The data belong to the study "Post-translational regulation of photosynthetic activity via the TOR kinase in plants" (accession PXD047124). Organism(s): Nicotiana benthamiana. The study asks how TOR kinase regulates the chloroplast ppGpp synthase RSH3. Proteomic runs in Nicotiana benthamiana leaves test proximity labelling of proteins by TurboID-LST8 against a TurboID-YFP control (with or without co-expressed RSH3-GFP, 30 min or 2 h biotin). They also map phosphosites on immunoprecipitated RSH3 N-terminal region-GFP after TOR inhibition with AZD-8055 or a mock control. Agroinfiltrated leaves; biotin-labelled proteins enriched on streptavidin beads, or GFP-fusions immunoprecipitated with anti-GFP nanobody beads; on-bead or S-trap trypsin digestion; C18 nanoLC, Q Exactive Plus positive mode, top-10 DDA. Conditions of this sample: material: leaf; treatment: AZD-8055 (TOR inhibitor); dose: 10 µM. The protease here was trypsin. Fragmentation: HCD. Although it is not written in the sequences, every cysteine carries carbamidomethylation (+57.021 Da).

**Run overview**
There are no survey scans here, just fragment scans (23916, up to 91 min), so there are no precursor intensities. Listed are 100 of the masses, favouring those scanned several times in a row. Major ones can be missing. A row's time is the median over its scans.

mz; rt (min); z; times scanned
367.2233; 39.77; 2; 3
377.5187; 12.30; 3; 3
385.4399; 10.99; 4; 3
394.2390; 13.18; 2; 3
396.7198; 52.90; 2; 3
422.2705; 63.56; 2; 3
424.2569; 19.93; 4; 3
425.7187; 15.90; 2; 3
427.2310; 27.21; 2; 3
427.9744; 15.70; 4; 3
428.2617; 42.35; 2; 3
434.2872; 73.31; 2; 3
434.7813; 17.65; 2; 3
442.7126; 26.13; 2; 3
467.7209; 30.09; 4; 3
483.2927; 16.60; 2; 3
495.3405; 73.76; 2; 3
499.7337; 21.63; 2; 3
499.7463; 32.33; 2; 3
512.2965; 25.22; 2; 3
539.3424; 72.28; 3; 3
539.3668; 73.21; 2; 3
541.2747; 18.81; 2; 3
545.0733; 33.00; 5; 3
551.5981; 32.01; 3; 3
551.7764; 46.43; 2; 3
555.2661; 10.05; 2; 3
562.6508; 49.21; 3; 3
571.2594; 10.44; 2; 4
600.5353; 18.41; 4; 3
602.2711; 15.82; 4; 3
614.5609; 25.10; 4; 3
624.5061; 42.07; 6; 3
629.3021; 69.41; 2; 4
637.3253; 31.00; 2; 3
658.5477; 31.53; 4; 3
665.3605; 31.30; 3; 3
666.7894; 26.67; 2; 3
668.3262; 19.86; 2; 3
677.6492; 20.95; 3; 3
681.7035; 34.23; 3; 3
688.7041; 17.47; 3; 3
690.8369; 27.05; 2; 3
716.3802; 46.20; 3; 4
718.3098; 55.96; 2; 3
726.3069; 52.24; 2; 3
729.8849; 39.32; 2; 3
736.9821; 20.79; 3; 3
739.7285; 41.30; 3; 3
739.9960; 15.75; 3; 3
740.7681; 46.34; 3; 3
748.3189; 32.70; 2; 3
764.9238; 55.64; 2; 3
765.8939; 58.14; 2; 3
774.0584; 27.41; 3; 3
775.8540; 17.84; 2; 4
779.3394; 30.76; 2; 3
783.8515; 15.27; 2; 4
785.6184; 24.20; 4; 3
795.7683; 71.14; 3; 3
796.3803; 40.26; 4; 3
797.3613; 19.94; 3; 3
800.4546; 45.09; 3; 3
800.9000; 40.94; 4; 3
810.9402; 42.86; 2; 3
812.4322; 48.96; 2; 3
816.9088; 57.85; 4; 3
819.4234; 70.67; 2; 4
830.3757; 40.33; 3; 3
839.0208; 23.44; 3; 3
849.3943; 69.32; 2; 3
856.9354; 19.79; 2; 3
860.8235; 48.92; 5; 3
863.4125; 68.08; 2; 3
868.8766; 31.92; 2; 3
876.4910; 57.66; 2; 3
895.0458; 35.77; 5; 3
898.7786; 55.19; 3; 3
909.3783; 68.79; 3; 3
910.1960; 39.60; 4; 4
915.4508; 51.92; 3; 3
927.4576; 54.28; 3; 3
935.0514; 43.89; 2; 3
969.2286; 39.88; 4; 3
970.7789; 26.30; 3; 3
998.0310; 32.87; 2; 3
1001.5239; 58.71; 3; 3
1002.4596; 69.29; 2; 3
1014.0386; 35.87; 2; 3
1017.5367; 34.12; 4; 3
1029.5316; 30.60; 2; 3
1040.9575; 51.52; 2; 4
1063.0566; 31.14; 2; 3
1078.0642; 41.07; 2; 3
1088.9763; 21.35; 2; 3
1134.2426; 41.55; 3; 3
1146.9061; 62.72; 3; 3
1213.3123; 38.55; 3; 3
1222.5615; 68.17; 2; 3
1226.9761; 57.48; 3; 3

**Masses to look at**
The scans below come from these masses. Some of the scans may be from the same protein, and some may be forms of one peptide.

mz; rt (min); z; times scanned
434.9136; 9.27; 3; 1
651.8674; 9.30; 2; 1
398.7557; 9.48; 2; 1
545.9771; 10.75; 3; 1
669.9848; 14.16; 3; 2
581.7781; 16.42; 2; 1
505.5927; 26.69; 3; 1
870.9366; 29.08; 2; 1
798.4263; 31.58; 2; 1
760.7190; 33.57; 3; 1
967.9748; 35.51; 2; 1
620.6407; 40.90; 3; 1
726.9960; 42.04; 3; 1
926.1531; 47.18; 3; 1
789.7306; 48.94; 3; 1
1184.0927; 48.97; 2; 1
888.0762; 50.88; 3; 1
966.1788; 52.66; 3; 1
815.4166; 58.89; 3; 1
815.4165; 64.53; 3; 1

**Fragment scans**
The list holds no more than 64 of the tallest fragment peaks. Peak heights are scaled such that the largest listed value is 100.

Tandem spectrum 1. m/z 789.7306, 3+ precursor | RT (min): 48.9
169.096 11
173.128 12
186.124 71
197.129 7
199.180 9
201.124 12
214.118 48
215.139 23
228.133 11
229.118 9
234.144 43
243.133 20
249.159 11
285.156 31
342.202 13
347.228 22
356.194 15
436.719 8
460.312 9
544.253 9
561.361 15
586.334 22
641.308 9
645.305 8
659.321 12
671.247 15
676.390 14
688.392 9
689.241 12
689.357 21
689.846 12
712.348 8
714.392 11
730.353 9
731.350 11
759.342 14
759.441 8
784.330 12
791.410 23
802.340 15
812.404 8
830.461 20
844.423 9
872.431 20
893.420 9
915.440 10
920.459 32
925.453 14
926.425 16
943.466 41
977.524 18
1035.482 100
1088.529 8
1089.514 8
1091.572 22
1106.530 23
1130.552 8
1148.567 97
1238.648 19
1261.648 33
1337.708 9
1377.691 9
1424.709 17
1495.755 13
Interpretation: NVAAGMTGGLAYILDEDDTLISK (high)
Assignments: int(IS-CO) = 173.128, a2 = 186.124, int(TL-H2O) = 197.129, int(IS) = 201.124, b2 = 214.118, int(TL) = 215.139, int(GGL) = 228.133, int(LD) = 229.118, y2 = 234.144, b3 = 285.156, int(ILD) = 342.202, y3 = 347.228, b4 = 356.194, y4 = 460.312, b6 = 544.253, y5 = 561.361, b7 = 645.305, y6 = 676.390, a9 = 731.350, b9 = 759.342, y7 = 791.410, b10 = 872.431, y8 = 920.459, b11-H2O = 925.453, b11 = 943.466, y9 = 1035.482, b12-H2O = 1088.529, b12-NH3 = 1089.514, b12 = 1106.530, y10-H2O = 1130.552, y10 = 1148.567, y11 = 1261.648, y12 = 1424.709, y13 = 1495.755

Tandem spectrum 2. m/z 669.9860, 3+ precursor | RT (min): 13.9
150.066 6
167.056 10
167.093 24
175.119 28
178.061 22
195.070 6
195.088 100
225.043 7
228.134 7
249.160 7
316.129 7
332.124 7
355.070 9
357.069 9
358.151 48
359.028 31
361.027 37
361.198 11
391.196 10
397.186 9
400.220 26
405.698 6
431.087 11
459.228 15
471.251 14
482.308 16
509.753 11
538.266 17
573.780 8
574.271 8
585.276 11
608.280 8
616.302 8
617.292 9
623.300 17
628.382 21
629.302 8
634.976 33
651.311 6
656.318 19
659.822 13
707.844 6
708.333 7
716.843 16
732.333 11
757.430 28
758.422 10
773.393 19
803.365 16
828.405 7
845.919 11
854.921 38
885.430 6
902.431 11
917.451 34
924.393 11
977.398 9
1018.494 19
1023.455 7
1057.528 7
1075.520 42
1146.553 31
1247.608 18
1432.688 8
Interpretation: unidentified

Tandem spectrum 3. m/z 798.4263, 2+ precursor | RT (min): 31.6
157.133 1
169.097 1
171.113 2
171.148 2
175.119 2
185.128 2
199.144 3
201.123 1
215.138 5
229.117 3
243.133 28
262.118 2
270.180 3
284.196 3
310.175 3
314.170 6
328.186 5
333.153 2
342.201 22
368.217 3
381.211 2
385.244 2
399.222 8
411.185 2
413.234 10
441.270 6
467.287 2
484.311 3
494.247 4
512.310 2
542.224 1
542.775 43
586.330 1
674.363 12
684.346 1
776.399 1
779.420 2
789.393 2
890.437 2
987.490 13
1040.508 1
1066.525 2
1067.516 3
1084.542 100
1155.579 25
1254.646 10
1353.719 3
Interpretation: IEVVAPPTDMPLSAR (high)
Assignments: int(AP) = 169.097, int(VA) = 171.113, int(VV-CO) = 171.148, y1 = 175.119, int(VV) = 199.144, int(LS) = 201.123, a2 = 215.138, int(EV) = 229.117, b2 = 243.133, int(VVA) = 270.180, int(EVV-H2O) = 310.175, int(EVV) = 328.186, b3 = 342.201, int(EVVA) = 399.222, int(PPTD) = 411.185, b4 = 441.270, a5 = 484.311, y9^2 = 494.247, b5 = 512.310, int(PPTDM) = 542.224, y10^2 = 542.775, y6 = 674.363, y7 = 789.393, y8 = 890.437, y9 = 987.490, y10-H2O = 1066.525, y10-NH3 = 1067.516, y10 = 1084.542, y11 = 1155.579, y12 = 1254.646, y13 = 1353.719

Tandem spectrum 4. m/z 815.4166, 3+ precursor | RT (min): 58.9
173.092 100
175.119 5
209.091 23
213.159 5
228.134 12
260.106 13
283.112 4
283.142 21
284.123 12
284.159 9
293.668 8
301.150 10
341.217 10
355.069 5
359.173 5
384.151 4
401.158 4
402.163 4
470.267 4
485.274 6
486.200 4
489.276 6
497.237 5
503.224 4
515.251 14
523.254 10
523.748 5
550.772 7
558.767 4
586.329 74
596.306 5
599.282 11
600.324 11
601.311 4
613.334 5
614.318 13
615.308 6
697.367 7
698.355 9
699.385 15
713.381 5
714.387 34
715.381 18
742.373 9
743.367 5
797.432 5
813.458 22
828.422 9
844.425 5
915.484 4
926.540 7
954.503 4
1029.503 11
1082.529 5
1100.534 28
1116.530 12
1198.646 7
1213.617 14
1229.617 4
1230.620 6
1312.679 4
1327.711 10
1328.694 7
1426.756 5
Interpretation: none found

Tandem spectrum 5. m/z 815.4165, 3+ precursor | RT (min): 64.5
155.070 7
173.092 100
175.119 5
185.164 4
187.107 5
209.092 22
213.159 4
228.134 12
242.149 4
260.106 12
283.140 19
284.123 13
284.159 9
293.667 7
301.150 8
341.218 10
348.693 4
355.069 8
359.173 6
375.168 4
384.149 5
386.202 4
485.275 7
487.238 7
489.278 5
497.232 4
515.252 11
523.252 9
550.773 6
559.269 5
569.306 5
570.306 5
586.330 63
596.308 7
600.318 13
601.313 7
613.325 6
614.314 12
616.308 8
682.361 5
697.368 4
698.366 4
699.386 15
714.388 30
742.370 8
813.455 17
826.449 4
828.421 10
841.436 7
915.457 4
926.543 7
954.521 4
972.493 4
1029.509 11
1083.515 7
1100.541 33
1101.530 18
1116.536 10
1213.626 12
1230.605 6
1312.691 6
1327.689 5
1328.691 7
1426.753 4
Interpretation: no reliable match

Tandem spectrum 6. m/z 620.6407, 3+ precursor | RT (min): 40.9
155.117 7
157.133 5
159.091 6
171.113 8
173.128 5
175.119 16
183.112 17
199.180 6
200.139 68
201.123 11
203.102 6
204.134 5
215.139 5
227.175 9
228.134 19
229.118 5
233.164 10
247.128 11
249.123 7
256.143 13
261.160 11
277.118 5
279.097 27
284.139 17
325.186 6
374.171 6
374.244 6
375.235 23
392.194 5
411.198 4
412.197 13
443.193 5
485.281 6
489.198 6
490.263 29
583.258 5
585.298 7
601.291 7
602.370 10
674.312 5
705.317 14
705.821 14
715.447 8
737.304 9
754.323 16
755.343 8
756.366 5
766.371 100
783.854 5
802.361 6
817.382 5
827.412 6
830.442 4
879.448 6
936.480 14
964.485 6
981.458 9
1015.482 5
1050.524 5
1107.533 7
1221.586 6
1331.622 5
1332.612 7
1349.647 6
Interpretation: NLPWQNGNGLFEDSLR (high)
Assignments: Imm-W = 159.091, int(GL) = 171.113, int(SL-CO) = 173.128, y1 = 175.119, int(SL-H2O) = 183.112, a2 = 200.139, int(SL) = 201.123, b2 = 228.134, int(LF-CO) = 233.164, int(FE-CO) = 249.123, int(PW-CO) = 256.143, int(LF) = 261.160, int(FE) = 277.118, int(PW) = 284.139, b3 = 325.186, y3 = 375.235, int(PWQ) = 412.197, y4 = 490.263, int(PWQNG) = 583.258, y5-H2O = 601.291, y6 = 766.371, y7 = 879.448, y8 = 936.480, b9 = 981.458, y9 = 1050.524, y10 = 1107.533, y11 = 1221.586, y12-H2O = 1331.622, y12-NH3 = 1332.612, y12 = 1349.647

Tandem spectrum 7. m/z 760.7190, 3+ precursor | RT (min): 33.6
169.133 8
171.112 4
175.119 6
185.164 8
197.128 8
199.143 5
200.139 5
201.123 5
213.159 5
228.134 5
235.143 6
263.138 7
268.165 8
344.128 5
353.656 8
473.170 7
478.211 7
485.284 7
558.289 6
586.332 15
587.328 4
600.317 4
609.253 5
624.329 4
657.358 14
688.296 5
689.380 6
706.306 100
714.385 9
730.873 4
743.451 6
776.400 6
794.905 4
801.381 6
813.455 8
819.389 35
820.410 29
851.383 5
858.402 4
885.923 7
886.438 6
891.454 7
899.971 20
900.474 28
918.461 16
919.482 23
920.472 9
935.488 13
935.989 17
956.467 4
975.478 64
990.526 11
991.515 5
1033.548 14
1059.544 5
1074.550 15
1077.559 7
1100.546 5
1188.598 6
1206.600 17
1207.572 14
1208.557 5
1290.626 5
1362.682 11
Interpretation: TKDNVVYVASEVGVLPMDESK (high)
Assignments: int(VA) = 171.112, int(VL-CO) = 185.164, int(VV) = 199.143, int(VL) = 213.159, int(VY-CO) = 235.143, int(VY) = 263.138, int(PMD) = 344.128, y6^2 = 353.656, int(PMDE) = 473.170, y4 = 478.211, b5 = 558.289, y5 = 609.253, b6 = 657.358, y6-H2O = 688.296, y6 = 706.306, y14^2 = 730.873, y7-H2O = 801.381, y7 = 819.389, b7 = 820.410, y8 = 918.461, b8 = 919.482, y9 = 975.478, b9 = 990.526, b10-H2O = 1059.544, y10 = 1074.550, b10 = 1077.559, b11-H2O = 1188.598, b11 = 1206.600, y12 = 1290.626, b13 = 1362.682

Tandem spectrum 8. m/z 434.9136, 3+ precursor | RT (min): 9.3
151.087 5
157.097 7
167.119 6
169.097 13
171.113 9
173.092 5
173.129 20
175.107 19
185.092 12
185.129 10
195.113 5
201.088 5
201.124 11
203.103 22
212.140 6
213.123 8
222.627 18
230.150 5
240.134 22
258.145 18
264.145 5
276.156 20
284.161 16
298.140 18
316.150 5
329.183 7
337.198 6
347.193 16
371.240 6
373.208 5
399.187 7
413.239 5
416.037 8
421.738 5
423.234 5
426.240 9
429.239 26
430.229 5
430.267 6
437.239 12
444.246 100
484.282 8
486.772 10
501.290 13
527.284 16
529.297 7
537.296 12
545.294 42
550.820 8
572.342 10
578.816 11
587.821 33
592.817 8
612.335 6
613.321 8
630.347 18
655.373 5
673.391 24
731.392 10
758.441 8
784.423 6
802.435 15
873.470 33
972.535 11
Interpretation: KTTVAEKTPAEK (high)
Assignments: b3-H2O^2 = 157.097, int(PA) = 169.097, int(VA) = 171.113, int(AE-CO) = 173.092, int(TV-CO) = 173.129, int(TT-CO) = 175.107, int(TT-H2O) = 185.092, int(AE) = 201.088, int(TV) = 201.124, int(TT) = 203.103, b2-H2O = 212.140, b2-NH3 = 213.123, y4^2 = 222.627, b2 = 230.150, y2-H2O = 258.145, y5-H2O^2 = 264.145, y2 = 276.156, int(PAE) = 298.140, y3-H2O = 329.183, y6^2 = 337.198, y3 = 347.193, int(TTVA) = 373.208, int(TPAE) = 399.187, b4-NH3 = 413.239, b8-NH3^2 = 421.738, y4-H2O = 426.240, parent-NH3^3 = 429.239, int(AEKT) = 430.229, b4 = 430.267, y8^2 = 437.239, y4 = 444.246, b5-NH3 = 484.282, y9^2 = 486.772, y5-H2O = 527.284, y10^2 = 537.296, y5 = 545.294, b11^2 = 578.816, y11^2 = 587.821, b6-H2O = 612.335, b6-NH3 = 613.321, b6 = 630.347, y6-H2O = 655.373, y6 = 673.391, b7 = 758.441, y7-H2O = 784.423, y7 = 802.435, y8 = 873.470, y9 = 972.535

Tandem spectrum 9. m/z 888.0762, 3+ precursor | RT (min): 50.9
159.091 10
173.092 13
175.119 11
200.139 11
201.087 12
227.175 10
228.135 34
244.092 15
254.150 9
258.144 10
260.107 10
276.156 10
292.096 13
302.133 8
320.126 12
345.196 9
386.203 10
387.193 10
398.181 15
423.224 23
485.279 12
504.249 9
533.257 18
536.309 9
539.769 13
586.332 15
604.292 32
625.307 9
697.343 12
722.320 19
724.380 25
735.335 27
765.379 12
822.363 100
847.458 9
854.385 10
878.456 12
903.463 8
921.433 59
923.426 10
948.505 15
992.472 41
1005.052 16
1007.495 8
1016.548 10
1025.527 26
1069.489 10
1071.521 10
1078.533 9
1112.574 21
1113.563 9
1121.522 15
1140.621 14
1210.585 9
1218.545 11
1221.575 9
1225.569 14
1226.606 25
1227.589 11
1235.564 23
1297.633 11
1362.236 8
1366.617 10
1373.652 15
Interpretation: INPWNVEATAEAMNEAVSMAEQEK (high)
Assignments: Imm-W = 159.091, int(AT) = 173.092, a2 = 200.139, int(EA) = 201.087, b2 = 228.135, int(NE) = 244.092, y2-H2O = 258.144, y2 = 276.156, int(EAT) = 302.133, y3-H2O = 386.203, y3-NH3 = 387.193, int(NPW) = 398.181, y4 = 533.257, y5 = 604.292, b5 = 625.307, b6 = 724.380, y6 = 735.335, y7 = 822.363, y8 = 921.433, y9 = 992.472, b9-H2O = 1007.495, b10-H2O = 1078.533, y10 = 1121.522, y11-NH3 = 1218.545, b11 = 1225.569, y11 = 1235.564, y12 = 1366.617

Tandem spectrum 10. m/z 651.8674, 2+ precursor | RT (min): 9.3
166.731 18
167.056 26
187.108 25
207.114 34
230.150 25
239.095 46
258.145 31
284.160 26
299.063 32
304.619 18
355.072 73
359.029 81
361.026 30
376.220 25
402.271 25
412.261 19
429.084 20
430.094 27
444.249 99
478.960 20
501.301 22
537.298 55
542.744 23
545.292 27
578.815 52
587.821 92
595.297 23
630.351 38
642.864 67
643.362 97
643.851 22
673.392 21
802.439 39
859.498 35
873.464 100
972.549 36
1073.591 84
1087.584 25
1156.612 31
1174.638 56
The same neutral mass as scan 8, in a different charge state and at about the same time. Recurring here: scan 8's y4, y5, y6, y7, y8, y9, y10^2 and y11^2.
Interpretation: KTTVAEKTPAEK (high)
Assignments: b2 = 230.150, y2-H2O = 258.145, b4-H2O = 412.261, y4 = 444.249, b5 = 501.301, y10^2 = 537.298, y5 = 545.292, b11^2 = 578.815, y11^2 = 587.821, b6 = 630.351, parent-H2O^2 = 642.864, parent-NH3^2 = 643.362, y6 = 673.392, y7 = 802.439, b8 = 859.498, y8 = 873.464, y9 = 972.549, y10 = 1073.591, b11 = 1156.612, y11 = 1174.638

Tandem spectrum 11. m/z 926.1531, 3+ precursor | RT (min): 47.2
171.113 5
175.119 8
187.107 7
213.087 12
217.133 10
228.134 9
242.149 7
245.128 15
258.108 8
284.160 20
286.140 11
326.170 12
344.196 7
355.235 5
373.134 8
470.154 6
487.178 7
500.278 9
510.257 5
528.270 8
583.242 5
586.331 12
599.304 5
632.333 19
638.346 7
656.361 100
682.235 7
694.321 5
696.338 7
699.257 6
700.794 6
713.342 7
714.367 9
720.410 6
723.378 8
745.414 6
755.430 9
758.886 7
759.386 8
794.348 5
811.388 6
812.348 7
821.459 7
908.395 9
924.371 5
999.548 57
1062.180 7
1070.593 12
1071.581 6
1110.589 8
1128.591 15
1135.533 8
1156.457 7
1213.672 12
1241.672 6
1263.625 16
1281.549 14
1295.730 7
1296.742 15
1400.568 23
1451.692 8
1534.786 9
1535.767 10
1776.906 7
Interpretation: KLPFAYTPDTELSAIEPFVPPSLDK via the M+1 peak (fairly high)
Assignments: int(PFV) = 344.196, y9^2 = 500.278, int(PPSLD) = 510.257, y6-H2O = 638.346, y6 = 656.361, b6 = 720.410, y7 = 755.430, b14-H2O^2 = 758.886, b14-NH3^2 = 759.386, b7 = 821.459, y9 = 999.548, y10-H2O = 1110.589, y10 = 1128.591, y11 = 1241.672, b11 = 1263.625, b14 = 1534.786, b16 = 1776.906

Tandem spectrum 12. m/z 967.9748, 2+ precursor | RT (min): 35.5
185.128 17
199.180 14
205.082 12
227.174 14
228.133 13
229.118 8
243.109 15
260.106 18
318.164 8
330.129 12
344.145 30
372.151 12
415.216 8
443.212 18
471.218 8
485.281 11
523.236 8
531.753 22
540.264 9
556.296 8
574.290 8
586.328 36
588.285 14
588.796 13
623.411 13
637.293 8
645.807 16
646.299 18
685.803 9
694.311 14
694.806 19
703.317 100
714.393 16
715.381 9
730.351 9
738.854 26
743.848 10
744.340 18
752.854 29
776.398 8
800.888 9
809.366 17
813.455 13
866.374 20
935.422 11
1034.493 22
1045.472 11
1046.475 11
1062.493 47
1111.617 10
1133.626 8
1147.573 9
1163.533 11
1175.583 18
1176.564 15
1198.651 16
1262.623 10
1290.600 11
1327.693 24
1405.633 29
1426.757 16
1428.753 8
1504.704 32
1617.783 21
Interpretation: NQEVHSNGPVLDDVLLAD (high)
Assignments: int(LA) = 185.128, int(LL-CO) = 199.180, y2 = 205.082, int(LL) = 227.174, int(EV) = 229.118, b2 = 243.109, y3 = 318.164, int(DDV) = 330.129, int(LDD) = 344.145, b3 = 372.151, int(VLDD) = 443.212, b4 = 471.218, b10-NH3^2 = 523.236, b10^2 = 531.753, int(PVLDD) = 540.264, b11^2 = 588.285, b12-NH3^2 = 637.293, b12^2 = 645.807, b13-H2O^2 = 694.311, b13-NH3^2 = 694.806, b13^2 = 703.317, b14-H2O^2 = 743.848, b14-NH3^2 = 744.340, b14^2 = 752.854, b15-NH3^2 = 800.888, b7 = 809.366, b8 = 866.374, b10-NH3 = 1045.472, b10-NH3 M+1 = 1046.475, b10 = 1062.493, b11 = 1175.583, b12 = 1290.600, y13 = 1327.693, b13 = 1405.633, b14 = 1504.704, b15 = 1617.783

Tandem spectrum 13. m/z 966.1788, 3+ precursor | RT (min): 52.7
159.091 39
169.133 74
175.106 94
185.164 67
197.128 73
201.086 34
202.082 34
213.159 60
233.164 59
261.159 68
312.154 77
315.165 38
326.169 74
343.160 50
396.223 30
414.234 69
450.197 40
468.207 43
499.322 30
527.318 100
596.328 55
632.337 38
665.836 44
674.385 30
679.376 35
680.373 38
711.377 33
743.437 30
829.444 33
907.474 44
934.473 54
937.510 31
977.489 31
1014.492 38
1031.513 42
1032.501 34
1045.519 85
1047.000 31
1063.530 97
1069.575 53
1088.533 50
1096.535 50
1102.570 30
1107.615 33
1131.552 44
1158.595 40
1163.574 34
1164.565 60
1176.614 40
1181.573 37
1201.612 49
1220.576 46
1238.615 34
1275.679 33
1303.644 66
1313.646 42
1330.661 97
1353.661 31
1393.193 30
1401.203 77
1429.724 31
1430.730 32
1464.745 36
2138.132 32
Interpretation: VISNIFNNEGLEVLGWRPVPVDSSVVG (fairly high)
Assignments: Imm-W = 159.091, y2 = 175.106, a2 = 185.164, b2 = 213.159, int(PVD) = 312.154, int(ISN) = 315.165, b4-H2O = 396.223, b4 = 414.234, a5 = 499.322, b5 = 527.318, b6 = 674.385, b9-NH3 = 1014.492, b9 = 1031.513, b19^2 = 1069.575, b10 = 1088.533, b11 = 1201.612, b12-NH3 = 1313.646, b12 = 1330.661, b13 = 1429.724, b13 M+1 = 1430.730, b19 = 2138.132

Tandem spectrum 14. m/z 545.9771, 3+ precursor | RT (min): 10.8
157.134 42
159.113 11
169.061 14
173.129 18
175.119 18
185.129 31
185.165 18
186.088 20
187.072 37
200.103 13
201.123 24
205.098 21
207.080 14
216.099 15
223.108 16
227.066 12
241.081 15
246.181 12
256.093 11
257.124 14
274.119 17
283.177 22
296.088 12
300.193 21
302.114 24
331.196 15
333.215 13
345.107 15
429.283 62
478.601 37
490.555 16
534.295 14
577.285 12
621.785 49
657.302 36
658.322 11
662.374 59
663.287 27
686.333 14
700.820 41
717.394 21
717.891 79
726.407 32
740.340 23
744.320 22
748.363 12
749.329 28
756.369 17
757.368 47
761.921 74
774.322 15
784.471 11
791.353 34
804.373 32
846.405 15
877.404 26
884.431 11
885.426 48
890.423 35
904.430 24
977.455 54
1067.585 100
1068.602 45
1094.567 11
Interpretation: IAQGAKPGEGGQLPGKK (fairly high)
Assignments: a2 = 157.134, b2 = 185.129, int(AQG) = 257.124, int(KPG) = 283.177, y4 = 429.283, y11^2 = 534.295, y14^2 = 662.374, y15-H2O^2 = 717.394, y15-NH3^2 = 717.891, y15^2 = 726.407, y16^2 = 761.921, y8 = 784.471, y11 = 1067.585, b12 = 1094.567

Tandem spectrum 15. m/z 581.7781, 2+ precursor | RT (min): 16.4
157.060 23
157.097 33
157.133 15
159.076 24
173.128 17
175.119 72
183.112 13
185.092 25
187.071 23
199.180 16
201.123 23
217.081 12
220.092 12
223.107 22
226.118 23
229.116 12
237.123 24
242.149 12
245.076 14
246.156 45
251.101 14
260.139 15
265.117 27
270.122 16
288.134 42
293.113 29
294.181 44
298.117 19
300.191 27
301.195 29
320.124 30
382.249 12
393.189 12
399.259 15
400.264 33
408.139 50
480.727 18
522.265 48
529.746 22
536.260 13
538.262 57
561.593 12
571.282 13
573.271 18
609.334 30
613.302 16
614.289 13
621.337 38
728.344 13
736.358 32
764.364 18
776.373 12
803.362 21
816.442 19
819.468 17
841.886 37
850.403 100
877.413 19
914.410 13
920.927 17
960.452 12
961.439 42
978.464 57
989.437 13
Interpretation: SPQNDVFEAR (high)
Assignments: a2 = 157.097, y1 = 175.119, b2 = 185.092, y2 = 246.156, y8-H2O^2 = 480.727, y4 = 522.265, y9-NH3^2 = 529.746, y9^2 = 538.262, y5 = 621.337, y6 = 736.358, y7 = 850.403, y8-H2O = 960.452, y8-NH3 = 961.439, y8 = 978.464

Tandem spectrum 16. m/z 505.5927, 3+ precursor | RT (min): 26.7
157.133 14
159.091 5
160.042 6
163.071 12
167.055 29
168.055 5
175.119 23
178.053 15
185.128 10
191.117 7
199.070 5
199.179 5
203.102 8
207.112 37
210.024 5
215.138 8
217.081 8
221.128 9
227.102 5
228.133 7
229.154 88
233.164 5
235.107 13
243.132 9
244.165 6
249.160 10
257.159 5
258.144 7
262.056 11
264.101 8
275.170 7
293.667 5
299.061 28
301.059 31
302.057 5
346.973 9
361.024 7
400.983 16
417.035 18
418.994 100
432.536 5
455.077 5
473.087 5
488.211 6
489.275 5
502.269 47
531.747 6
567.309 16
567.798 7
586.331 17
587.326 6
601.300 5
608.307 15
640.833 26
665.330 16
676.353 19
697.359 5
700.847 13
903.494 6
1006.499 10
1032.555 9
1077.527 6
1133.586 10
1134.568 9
Interpretation: LAN(+0.98)PDPLRDFAER (very low) / LANPDPLRDFAER via the M+1 peak (very low)
Assignments for the leading candidate: a2 = 157.133, y1 = 175.119, b2 = 185.128, y8^2 = 502.269, y10^2 = 608.307

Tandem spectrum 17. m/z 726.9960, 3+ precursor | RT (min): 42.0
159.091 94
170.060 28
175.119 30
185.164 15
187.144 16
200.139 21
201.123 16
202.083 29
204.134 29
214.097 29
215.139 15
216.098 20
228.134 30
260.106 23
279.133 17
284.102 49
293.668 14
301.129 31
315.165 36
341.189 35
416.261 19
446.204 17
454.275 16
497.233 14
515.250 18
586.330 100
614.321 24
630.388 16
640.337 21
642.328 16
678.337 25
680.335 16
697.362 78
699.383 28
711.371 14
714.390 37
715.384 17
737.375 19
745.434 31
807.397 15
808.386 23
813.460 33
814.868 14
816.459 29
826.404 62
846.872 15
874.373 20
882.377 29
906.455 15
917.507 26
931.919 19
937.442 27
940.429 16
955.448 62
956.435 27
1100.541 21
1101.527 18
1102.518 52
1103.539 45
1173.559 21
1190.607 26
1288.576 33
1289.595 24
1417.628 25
Interpretation: WNFSNLEDAFEEGGELHGK (high)
Assignments: Imm-W = 159.091, y2 = 204.134, b2-NH3 = 284.102, b2 = 301.129, int(SNL) = 315.165, y3 = 341.189, y4 = 454.275, y6 = 640.337, y7-NH3 = 680.335, y7 = 697.362, y8-H2O = 808.386, y8 = 826.404, b7-NH3 = 874.373, y9-H2O = 937.442, y9 = 955.448, y10 = 1102.518, y11 = 1173.559, y12 = 1288.576, y13 = 1417.628

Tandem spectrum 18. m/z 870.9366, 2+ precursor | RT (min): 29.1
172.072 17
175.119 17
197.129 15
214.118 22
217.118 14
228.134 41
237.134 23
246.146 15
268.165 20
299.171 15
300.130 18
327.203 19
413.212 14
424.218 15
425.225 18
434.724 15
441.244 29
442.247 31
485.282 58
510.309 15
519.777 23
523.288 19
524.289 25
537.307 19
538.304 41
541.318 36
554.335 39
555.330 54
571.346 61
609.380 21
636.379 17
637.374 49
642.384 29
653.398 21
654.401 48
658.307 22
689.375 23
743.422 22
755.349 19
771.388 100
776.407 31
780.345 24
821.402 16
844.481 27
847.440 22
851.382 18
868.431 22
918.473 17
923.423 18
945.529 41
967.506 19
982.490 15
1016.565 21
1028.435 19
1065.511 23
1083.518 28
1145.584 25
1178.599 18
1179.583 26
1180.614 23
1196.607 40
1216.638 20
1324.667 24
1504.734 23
Interpretation: FLGHNGEINTIQGNLN (fairly high)
Assignments: y2-H2O = 228.134, y2 = 246.146, b8^2 = 434.724, b7 = 755.349, b8 = 868.431, b9 = 982.490, b10-H2O = 1065.511, b10 = 1083.518, b11-H2O = 1178.599, b11-NH3 = 1179.583, b11 = 1196.607, b12 = 1324.667

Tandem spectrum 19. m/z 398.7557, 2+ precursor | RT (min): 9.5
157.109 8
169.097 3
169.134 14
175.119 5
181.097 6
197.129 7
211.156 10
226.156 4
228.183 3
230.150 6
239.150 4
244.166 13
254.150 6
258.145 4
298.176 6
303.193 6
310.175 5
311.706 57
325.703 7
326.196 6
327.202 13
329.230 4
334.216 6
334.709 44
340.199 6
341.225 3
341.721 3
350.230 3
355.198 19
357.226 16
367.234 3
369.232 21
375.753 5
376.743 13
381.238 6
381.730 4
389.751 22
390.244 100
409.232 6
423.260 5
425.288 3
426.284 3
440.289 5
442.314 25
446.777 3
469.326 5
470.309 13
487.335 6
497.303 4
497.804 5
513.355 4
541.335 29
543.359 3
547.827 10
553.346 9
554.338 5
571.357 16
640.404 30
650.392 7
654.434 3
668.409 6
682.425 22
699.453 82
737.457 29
Interpretation: RIPVSPK (very low) / RVLSPPK (very low)
Assignments for the leading candidate: y2-H2O = 226.156, y2 = 244.166, b6^2 = 325.703, parent-H2O^2 = 389.751, parent-NH3^2 = 390.244, b5 = 553.346, y6 = 640.404

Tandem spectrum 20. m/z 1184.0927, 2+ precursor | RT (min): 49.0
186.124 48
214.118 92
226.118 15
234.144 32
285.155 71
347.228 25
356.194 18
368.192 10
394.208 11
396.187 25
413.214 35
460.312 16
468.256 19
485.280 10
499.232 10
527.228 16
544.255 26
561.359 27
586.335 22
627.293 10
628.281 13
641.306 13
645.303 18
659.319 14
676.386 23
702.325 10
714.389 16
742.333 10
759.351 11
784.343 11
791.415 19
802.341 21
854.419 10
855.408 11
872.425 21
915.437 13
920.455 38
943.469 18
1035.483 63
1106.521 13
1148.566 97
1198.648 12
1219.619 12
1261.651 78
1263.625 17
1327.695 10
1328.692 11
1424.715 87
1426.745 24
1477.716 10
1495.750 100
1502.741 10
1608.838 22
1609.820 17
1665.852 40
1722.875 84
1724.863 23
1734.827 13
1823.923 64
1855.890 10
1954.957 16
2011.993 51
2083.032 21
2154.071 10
The same neutral mass as scan 1, at another charge and at about the same time. Recurring here: scan 1's y6, y7, y8, y9, y10, y11, y12 and y13.
Interpretation: NVAAGMTGGLAYILDEDDTLISK (high)
Assignments: a2 = 186.124, b2 = 214.118, y2 = 234.144, b3 = 285.155, y3 = 347.228, b4 = 356.194, b5-NH3 = 396.187, b5 = 413.214, y4 = 460.312, b6-NH3 = 527.228, b6 = 544.255, y5 = 561.359, b7-H2O = 627.293, b7-NH3 = 628.281, b7 = 645.303, y6 = 676.386, b8 = 702.325, b9 = 759.351, y7 = 791.415, b10-H2O = 854.419, b10-NH3 = 855.408, b10 = 872.425, y8 = 920.455, b11 = 943.469, y9 = 1035.483, b12 = 1106.521, y10 = 1148.566, b13 = 1219.619, y11 = 1261.651, y12 = 1424.715, y13 = 1495.750, y14 = 1608.838, y15 = 1665.852, y16 = 1722.875, y17 = 1823.923, y18 = 1954.957, y19 = 2011.993, y20 = 2083.032, y21 = 2154.071

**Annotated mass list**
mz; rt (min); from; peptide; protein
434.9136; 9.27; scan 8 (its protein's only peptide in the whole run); KTTVAEKTPAEK; Histone H2B (A0A1S4DP59) (rests on one peptide)
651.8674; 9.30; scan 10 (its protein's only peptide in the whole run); KTTVAEKTPAEK; Histone H2B (A0A1S4DP59) (rests on one peptide)
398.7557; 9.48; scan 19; RIPVSPK (only a guess); -
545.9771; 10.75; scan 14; IAQGAKPGEGGQLPGKK; Ferredoxin-dependent glutamate synthase, chloroplastic (A0AC58SPQ6)
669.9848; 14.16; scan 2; unassigned; -
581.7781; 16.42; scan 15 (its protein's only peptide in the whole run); SPQNDVFEAR; Uncharacterized protein LOC104211321 (A0A1U7UWW7) (rests on one peptide)
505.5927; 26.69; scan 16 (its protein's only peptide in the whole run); LAN(+0.98)PDPLRDFAER (only a guess); Uncharacterized protein LOC104211321 (A0A1U7UWW7), if the peptide is right (rests on one peptide)
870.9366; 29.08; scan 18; FLGHNGEINTIQGNLN; Ferredoxin-dependent glutamate synthase, chloroplastic (A0AC58SPQ6)
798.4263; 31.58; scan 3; IEVVAPPTDMPLSAR; aly
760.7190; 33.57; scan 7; TKDNVVYVASEVGVLPMDESK; Ferredoxin-dependent glutamate synthase, chloroplastic (A0AC58SPQ6)
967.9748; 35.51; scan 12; NQEVHSNGPVLDDVLLAD; Ferredoxin-dependent glutamate synthase, chloroplastic (A0AC58SPQ6)
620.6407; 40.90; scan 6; NLPWQNGNGLFEDSLR; aly
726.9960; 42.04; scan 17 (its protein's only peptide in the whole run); WNFSNLEDAFEEGGELHGK; Uncharacterized protein LOC104235063 (A0A1U7XBM4) (rests on one peptide)
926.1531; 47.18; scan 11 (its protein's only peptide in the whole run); KLPFAYTPDTELSAIEPFVPPSLDK via the M+1 peak; ALKB1 (rests on one peptide)
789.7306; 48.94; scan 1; NVAAGMTGGLAYILDEDDTLISK; a variant or close relative of Ferredoxin-dependent glutamate synthase, chloroplastic (A0AC58SPQ6)
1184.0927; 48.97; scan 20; NVAAGMTGGLAYILDEDDTLISK; a variant or close relative of Ferredoxin-dependent glutamate synthase, chloroplastic (A0AC58SPQ6)
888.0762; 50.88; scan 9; INPWNVEATAEAMNEAVSMAEQEK; alpha,alpha-trehalose-phosphate synthase (UDP-forming) (A0A1U7VJG9)
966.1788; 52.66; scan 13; VISNIFNNEGLEVLGWRPVPVDSSVVG; Ferredoxin-dependent glutamate synthase, chloroplastic (A0AC58SPQ6)
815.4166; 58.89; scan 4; unassigned; -
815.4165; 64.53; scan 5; unassigned; -

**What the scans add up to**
- Scans 1, 7, 12, 13, 14, 18 and 20: 6 peptides of Ferredoxin-dependent glutamate synthase, chloroplastic (LOC107781744, A0AC58SPQ6, Nicotiana tabacum) or of its close relatives.
- Scans 3 and 6: 2 peptides of ALY protein (aly, Q1MSG9, Nicotiana benthamiana). These scans cover residues 70-85 and 169-183 of its 275 residues.